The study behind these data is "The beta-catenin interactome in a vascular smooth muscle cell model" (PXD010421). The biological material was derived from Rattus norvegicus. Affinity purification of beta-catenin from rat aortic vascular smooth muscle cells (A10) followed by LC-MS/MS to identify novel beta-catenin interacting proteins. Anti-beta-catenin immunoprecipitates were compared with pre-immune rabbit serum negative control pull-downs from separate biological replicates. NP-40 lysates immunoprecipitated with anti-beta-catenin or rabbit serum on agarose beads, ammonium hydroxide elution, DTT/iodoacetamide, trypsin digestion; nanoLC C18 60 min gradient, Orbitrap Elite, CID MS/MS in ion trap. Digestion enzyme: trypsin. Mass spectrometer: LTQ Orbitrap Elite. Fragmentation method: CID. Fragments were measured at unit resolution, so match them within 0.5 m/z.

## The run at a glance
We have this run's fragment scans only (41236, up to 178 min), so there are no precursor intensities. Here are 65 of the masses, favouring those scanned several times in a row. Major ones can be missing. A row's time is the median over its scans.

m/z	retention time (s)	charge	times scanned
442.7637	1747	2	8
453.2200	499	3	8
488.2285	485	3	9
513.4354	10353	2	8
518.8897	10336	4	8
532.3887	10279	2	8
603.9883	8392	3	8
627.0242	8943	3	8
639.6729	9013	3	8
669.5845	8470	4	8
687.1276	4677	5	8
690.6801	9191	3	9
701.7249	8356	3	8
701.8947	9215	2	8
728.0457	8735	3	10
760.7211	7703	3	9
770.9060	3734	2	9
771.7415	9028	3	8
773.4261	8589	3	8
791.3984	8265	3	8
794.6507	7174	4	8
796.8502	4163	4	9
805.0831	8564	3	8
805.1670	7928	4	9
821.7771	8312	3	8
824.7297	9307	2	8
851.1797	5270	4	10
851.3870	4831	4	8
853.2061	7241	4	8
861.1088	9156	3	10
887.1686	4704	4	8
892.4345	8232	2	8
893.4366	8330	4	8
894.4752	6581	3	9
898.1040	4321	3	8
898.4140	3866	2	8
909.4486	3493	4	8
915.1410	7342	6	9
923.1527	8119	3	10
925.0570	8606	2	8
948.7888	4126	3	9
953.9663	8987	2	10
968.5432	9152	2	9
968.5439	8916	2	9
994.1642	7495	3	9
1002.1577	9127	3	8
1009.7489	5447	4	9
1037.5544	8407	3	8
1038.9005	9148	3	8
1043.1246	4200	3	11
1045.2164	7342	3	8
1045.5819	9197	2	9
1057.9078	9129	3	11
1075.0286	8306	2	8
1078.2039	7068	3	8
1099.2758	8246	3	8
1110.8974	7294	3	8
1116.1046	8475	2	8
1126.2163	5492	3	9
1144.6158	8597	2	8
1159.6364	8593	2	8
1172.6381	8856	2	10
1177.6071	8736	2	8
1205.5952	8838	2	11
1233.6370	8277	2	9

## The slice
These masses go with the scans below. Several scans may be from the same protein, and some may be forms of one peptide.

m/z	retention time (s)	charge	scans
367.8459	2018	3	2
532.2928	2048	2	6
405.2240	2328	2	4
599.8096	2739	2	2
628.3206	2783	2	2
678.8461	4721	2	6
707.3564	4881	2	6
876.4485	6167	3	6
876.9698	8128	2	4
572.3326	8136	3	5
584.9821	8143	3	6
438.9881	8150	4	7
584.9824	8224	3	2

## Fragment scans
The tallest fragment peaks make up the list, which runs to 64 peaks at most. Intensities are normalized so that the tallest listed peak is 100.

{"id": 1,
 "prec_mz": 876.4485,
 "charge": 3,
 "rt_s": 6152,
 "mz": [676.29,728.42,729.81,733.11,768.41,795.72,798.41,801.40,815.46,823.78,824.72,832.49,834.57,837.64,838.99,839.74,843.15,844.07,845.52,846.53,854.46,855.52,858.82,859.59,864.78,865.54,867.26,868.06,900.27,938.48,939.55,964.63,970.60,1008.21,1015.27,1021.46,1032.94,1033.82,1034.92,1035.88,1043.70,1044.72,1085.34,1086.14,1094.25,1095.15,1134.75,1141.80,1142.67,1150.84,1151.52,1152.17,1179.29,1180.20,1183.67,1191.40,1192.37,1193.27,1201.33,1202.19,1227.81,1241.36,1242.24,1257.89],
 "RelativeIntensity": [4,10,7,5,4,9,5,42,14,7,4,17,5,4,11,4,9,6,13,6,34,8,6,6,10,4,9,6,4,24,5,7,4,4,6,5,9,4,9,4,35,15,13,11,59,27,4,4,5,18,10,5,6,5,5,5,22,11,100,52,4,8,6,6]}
Proposed peptides: {"IITITGTQDQIQNAQYLLQNSVK with a calcium ion in place of two protons (+37.947 Da) (unlocalised)": 0.40}
Protein: Heterogeneous nuclear ribonucleoprotein K (Hnrnpk, P61980), if the peptide is right
Explained peaks:
m/z 801.40: y_7
m/z 832.49: b_15++
m/z 1043.70: y_18++
m/z 1094.25: y_19++
m/z 1150.84: y_20++
m/z 1201.33: y_21++

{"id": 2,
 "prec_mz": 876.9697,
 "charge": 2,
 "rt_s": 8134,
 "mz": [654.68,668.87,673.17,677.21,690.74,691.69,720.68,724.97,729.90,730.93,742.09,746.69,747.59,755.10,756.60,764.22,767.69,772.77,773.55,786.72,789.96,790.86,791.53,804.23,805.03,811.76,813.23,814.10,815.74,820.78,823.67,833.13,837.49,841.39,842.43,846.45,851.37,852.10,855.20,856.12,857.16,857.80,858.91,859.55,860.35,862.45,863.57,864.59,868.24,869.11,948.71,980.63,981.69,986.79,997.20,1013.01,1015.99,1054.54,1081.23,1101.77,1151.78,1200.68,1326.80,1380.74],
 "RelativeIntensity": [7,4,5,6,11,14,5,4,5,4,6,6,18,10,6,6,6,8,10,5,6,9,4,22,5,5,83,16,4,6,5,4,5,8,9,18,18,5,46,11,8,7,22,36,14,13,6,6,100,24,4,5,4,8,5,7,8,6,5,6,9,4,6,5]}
Proposed peptides: {"ILSISADIETIGEILK with a calcium ion in place of two protons (+37.947 Da); the site is not settled": 0.90}
Protein: Heterogeneous nuclear ribonucleoprotein K (Hnrnpk, P61980)
Explained peaks:
m/z 755.10: y_14-H2O++
m/z 773.55: y_7
m/z 851.37: b_8
m/z 868.24: precursor-H2O++
m/z 980.63: b_9
m/z 1380.74: b_13

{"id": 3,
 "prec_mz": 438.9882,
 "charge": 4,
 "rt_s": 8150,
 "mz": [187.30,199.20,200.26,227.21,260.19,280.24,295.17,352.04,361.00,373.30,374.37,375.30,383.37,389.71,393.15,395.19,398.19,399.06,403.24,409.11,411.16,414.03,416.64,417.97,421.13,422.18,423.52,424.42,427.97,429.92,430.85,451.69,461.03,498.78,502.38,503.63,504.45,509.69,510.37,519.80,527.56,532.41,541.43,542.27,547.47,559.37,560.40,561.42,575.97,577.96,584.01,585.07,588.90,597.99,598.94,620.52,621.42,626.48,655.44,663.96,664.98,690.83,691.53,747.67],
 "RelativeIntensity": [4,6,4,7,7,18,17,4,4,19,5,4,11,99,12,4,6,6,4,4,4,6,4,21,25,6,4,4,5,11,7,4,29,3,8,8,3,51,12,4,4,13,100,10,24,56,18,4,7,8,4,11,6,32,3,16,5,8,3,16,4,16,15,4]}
Proposed peptides: {"ILSISADIETIGEILK + a calcium ion in place of two protons (+37.947 Da) (site open)": 0.90}
Protein: Heterogeneous nuclear ribonucleoprotein K (Hnrnpk, P61980)
Explained peaks:
m/z 199.20: a_2
m/z 227.21: b_2
m/z 260.19: y_2
m/z 280.24: y_5++
m/z 373.30: y_3
m/z 374.37: y_3 M+1
m/z 502.38: y_4
m/z 532.41: b_10-H2O++
m/z 541.43: b_10++
m/z 559.37: y_5
m/z 560.40: y_5 M+1
m/z 585.07: y_10++
m/z 597.99: b_11++
m/z 620.52: y_11++
m/z 663.96: y_12++
m/z 690.83: b_13++

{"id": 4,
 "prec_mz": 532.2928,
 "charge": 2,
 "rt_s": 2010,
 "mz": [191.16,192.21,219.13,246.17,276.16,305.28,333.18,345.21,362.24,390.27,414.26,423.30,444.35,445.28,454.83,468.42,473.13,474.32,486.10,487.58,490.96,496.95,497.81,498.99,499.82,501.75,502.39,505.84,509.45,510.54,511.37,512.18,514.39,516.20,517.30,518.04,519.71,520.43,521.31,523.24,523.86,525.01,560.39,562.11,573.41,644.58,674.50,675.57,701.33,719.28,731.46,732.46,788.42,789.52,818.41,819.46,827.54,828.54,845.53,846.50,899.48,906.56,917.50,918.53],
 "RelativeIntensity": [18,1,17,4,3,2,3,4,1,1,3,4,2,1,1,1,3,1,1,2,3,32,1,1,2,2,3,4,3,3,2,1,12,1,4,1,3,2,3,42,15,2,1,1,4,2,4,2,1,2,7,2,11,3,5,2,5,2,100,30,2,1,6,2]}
Proposed peptides: {"AFGGGTEVVVK": 0.99}
Explained peaks:
m/z 191.16: a_2
m/z 219.13: b_2
m/z 246.17: y_2
m/z 276.16: b_3
m/z 305.28: a_4
m/z 333.18: b_4
m/z 345.21: y_3
m/z 423.30: y_9++
m/z 496.95: y_10++
m/z 523.24: precursor-H2O++
m/z 573.41: y_5
m/z 674.50: y_6
m/z 675.57: y_6 M+1
m/z 719.28: b_8
m/z 731.46: y_7
m/z 732.46: y_7 M+1
m/z 788.42: y_8
m/z 789.52: y_8 M+1
m/z 818.41: b_9
m/z 819.46: b_9 M+1
m/z 827.54: y_9-H2O
m/z 845.53: y_9
m/z 846.50: y_9 M+1
m/z 917.50: b_10
m/z 918.53: b_10 M+1

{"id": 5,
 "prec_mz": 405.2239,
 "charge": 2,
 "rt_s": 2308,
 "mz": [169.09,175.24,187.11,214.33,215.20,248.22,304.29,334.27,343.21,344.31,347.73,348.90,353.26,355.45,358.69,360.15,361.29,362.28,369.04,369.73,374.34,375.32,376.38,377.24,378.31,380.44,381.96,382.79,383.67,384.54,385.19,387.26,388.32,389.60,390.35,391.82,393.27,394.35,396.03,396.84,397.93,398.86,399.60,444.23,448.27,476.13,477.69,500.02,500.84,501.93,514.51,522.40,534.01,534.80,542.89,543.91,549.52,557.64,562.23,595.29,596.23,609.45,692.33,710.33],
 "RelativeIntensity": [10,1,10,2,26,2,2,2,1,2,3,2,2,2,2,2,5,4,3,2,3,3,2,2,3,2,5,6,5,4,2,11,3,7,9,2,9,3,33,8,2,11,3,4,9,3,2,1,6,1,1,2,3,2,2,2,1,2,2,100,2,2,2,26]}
Proposed peptides: {"VDFSITK": 0.80}
Protein: Transformer-2 protein homolog beta (Tra2b, P62997), if the peptide is right
Explained peaks:
m/z 187.11: a_2
m/z 215.20: b_2
m/z 248.22: y_2
m/z 361.29: y_3
m/z 396.03: precursor-H2O++
m/z 448.27: y_4
m/z 595.29: y_5
m/z 596.23: y_5 M+1
m/z 692.33: y_6-H2O
m/z 710.33: y_6

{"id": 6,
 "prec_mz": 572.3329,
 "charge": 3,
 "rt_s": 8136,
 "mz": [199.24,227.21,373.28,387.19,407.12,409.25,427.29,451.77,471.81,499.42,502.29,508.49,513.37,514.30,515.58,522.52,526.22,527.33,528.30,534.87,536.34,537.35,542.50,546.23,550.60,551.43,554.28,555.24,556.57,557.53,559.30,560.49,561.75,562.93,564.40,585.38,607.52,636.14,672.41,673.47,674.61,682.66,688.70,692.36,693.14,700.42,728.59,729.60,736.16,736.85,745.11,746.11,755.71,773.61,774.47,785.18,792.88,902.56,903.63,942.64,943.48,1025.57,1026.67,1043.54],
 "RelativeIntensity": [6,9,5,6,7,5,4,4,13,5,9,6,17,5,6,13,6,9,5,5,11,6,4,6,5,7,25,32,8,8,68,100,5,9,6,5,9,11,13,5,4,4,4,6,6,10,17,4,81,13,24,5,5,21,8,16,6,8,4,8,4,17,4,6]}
Against scan 3, this peptide measures about 37.95 Da lighter. The peaks in common include that scan's b_2, y_3, y_4 and y_5. Moved by the same mass, divided by the ion's charge: scan 3's b_10++ to 522.52.
Proposed peptides: {"ILSISADIETIGEILK": 0.99}
Protein: Heterogeneous nuclear ribonucleoprotein K (Hnrnpk, P61980)
Explained peaks:
m/z 199.24: a_2
m/z 227.21: b_2
m/z 373.28: y_3
m/z 409.25: b_4-H2O
m/z 427.29: b_4
m/z 451.77: y_8++
m/z 471.81: b_9++
m/z 502.29: y_4
m/z 508.49: y_9++
m/z 513.37: b_10-H2O++
m/z 522.52: b_10++
m/z 559.30: y_5
m/z 585.38: b_6
m/z 607.52: b_12++
m/z 672.41: y_6
m/z 673.47: y_6 M+1
m/z 700.42: b_7
m/z 728.59: b_14++
m/z 736.16: y_14-H2O++
m/z 745.11: y_14++
m/z 773.61: y_7
m/z 774.47: y_7 M+1
m/z 785.18: b_15++
m/z 902.56: y_8
m/z 903.63: y_8 M+1
m/z 942.64: b_9
m/z 943.48: b_9 M+1
m/z 1025.57: b_10-H2O
m/z 1026.67: b_10-H2O M+1
m/z 1043.54: b_10

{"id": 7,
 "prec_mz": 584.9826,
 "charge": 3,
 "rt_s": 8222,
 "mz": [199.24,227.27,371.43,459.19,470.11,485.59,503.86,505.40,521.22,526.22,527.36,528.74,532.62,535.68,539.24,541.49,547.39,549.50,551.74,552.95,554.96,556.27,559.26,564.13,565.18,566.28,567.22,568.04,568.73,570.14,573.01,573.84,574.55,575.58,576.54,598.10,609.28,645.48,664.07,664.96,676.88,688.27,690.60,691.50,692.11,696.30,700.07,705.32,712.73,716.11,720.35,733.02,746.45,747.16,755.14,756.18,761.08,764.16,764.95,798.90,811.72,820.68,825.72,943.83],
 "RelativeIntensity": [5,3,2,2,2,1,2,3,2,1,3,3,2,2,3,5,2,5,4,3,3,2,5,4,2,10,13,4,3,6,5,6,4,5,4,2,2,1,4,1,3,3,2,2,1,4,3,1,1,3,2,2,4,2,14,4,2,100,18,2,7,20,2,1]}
Proposed peptides: no confident match

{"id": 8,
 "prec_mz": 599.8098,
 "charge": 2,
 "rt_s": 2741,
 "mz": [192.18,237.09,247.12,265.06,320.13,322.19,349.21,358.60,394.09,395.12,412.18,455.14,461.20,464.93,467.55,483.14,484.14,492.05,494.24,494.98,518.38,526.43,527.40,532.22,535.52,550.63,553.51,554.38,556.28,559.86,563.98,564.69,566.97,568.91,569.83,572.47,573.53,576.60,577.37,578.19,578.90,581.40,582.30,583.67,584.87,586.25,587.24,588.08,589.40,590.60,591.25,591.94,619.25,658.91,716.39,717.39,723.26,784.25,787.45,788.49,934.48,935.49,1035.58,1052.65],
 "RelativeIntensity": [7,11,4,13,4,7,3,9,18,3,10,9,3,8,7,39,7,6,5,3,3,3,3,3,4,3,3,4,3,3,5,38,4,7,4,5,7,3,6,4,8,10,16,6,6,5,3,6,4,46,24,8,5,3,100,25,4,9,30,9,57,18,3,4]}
Proposed peptides: {"YTFAPSASLNK": 0.99}
Protein: PDZ and LIM domain protein 7 (Pdlim7, Q9Z1Z9)
Explained peaks:
m/z 237.09: a_2
m/z 247.12: b_2-H2O
m/z 265.06: b_2
m/z 358.60: y_7++
m/z 394.09: b_3-H2O
m/z 412.18: b_3
m/z 455.14: a_4
m/z 461.20: y_4
m/z 483.14: b_4
m/z 484.14: b_4 M+1
m/z 532.22: y_5
m/z 590.60: precursor-H2O++
m/z 619.25: y_6
m/z 716.39: y_7
m/z 717.39: y_7 M+1
m/z 787.45: y_8
m/z 788.49: y_8 M+1
m/z 934.48: y_9
m/z 935.49: y_9 M+1
m/z 1035.58: y_10

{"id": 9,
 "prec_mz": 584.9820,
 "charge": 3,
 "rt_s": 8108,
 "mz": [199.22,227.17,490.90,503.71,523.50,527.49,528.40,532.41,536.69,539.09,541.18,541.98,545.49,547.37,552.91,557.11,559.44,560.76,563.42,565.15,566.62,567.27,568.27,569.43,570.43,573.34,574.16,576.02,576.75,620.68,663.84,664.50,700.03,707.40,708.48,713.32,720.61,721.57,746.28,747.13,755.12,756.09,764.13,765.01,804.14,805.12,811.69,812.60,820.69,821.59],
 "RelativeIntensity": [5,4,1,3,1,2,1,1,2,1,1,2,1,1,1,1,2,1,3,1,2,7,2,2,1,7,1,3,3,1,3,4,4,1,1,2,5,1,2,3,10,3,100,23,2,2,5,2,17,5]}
Proposed peptides: {"ILSISADIETIGEILK with a calcium ion in place of two protons (+37.947 Da); the site is not settled": 0.40}
Protein: Heterogeneous nuclear ribonucleoprotein K (Hnrnpk, P61980), if the peptide is right
Explained peaks:
m/z 199.22: a_2
m/z 227.17: b_2
m/z 567.27: b_6-H2O
m/z 568.27: b_6-H2O M+1
m/z 663.84: y_12++
m/z 720.61: y_13++
m/z 755.12: y_14-H2O++
m/z 764.13: y_14++
m/z 804.14: b_15++
m/z 820.69: y_15++

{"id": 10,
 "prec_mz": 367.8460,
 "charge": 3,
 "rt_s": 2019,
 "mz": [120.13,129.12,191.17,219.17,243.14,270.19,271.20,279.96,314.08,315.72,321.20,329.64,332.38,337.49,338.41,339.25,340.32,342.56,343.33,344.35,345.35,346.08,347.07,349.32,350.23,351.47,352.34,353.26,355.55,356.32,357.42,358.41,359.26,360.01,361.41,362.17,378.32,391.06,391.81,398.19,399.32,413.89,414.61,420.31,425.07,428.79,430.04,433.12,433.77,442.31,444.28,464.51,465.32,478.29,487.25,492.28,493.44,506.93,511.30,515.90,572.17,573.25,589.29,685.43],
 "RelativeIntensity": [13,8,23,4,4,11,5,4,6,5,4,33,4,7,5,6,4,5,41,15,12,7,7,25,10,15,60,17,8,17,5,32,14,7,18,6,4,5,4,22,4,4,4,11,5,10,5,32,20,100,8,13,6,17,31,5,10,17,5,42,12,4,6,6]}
Compared with scan 4, this peptide measures about 37.95 Da heavier. Recurring here: that scan's b_2. Moved by the same mass, divided by the ion's charge: scan 4's y_9++ to 442.31, y_10++ to 515.90.
Proposed peptides: {"AFGGGTEVVVK with a calcium ion in place of two protons (+37.947 Da) (unlocalised)": 0.90}
Explained peaks:
m/z 120.13: imm F
m/z 191.17: a_2
m/z 219.17: b_2
m/z 329.64: b_7++
m/z 413.89: y_8++
m/z 428.79: b_9++
m/z 442.31: y_9++
m/z 444.28: y_4
m/z 478.29: b_10++
m/z 506.93: y_10-H2O++
m/z 515.90: y_10++

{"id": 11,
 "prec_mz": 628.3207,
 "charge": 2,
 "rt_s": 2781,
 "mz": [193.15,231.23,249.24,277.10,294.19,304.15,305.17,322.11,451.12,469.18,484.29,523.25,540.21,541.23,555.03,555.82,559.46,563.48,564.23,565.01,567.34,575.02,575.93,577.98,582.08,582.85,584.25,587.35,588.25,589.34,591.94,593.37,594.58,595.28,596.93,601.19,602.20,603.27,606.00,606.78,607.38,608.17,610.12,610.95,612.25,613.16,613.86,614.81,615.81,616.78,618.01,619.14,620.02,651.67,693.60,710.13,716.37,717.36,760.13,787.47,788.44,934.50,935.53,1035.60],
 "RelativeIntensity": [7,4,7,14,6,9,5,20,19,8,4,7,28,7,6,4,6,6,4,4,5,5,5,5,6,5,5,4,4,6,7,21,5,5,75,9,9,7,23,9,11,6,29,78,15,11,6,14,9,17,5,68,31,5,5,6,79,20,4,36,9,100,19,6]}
Compared with scan 8, this peptide measures about 57.02 Da heavier. Shared peaks include that scan's y_7, y_8, y_9 and y_10. Shifted by that mass: scan 8's b_2 to 322.11, b_3 to 469.18, b_4 to 540.21.
Proposed peptides: {"(+57.02)-YTFAPSASLNK": 0.80}
Protein: PDZ and LIM domain protein 7 (Pdlim7, Q9Z1Z9), if the peptide is right
Explained peaks:
m/z 193.15: a_1
m/z 294.19: a_2
m/z 304.15: b_2-H2O
m/z 322.11: b_2
m/z 451.12: b_3-H2O
m/z 469.18: b_3
m/z 540.21: b_4
m/z 541.23: b_4 M+1
m/z 602.20: y_6-NH3
m/z 619.14: precursor-H2O++
m/z 716.37: y_7
m/z 717.36: y_7 M+1
m/z 787.47: y_8
m/z 788.44: y_8 M+1
m/z 934.50: y_9
m/z 935.53: y_9 M+1
m/z 1035.60: y_10

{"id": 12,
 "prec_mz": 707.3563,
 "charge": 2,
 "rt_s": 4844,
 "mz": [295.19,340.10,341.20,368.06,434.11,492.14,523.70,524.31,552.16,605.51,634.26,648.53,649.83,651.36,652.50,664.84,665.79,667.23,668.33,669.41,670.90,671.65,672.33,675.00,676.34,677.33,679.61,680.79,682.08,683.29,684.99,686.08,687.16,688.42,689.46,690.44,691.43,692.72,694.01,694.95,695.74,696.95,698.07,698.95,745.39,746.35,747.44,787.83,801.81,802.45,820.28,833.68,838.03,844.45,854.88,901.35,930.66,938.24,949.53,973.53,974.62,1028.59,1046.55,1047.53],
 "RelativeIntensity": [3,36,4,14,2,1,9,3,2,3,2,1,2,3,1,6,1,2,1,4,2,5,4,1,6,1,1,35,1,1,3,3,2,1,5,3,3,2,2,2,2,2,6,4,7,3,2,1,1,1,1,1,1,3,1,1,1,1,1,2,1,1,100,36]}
Proposed peptides: {"(+57.02)-FYPSDITVTWK": 0.85}
Explained peaks:
m/z 340.10: a_2
m/z 368.06: b_2
m/z 523.70: y_9++
m/z 524.31: a_4
m/z 605.51: y_10++
m/z 667.23: b_5
m/z 668.33: b_5 M+1
m/z 844.45: y_7-H2O
m/z 1046.55: y_9
m/z 1047.53: y_9 M+1

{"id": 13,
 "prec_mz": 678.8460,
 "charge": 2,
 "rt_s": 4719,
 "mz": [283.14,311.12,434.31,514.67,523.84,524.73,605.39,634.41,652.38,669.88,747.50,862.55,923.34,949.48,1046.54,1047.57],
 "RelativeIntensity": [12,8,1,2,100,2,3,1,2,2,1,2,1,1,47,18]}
Relative to scan 12, the neutral mass is about 57.02 Da lighter. The peaks in common include that scan's y_9, y_9++ and y_10++. Moved by the same mass: that scan's b_2 to 311.12.
Proposed peptides: {"FYPSDITVTWK": 0.99}
Explained peaks:
m/z 283.14: a_2
m/z 311.12: b_2
m/z 434.31: y_3
m/z 523.84: y_9++
m/z 605.39: y_10++
m/z 669.88: precursor-H2O++
m/z 1046.54: y_9
m/z 1047.57: y_9 M+1

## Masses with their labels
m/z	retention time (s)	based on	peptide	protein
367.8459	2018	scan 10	AFGGGTEVVVK, carrying a calcium ion in place of two protons (+37.947 Da) at an undetermined site	-
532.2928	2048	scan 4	AFGGGTEVVVK	-
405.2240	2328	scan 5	VDFSITK (uncertain)	Tra2b, if the peptide is right
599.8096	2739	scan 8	YTFAPSASLNK	Pdlim7
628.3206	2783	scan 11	(+57.02)-YTFAPSASLNK (uncertain)	Pdlim7, if the peptide is right
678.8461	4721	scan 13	FYPSDITVTWK	-
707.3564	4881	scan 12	(+57.02)-FYPSDITVTWK	-
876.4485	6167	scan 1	IITITGTQDQIQNAQYLLQNSVK with a calcium ion in place of two protons (+37.947 Da); the site is not settled (only a guess)	Hnrnpk, if the peptide is right
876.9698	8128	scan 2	ILSISADIETIGEILK and a calcium ion in place of two protons (+37.947 Da), position not fixed by the fragments	Hnrnpk
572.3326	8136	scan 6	ILSISADIETIGEILK	Hnrnpk
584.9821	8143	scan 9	ILSISADIETIGEILK and a calcium ion in place of two protons (+37.947 Da), position not fixed by the fragments (only a guess)	Hnrnpk, if the peptide is right
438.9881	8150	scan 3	ILSISADIETIGEILK, carrying a calcium ion in place of two protons (+37.947 Da) at an undetermined site	Hnrnpk
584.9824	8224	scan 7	unlabelled	-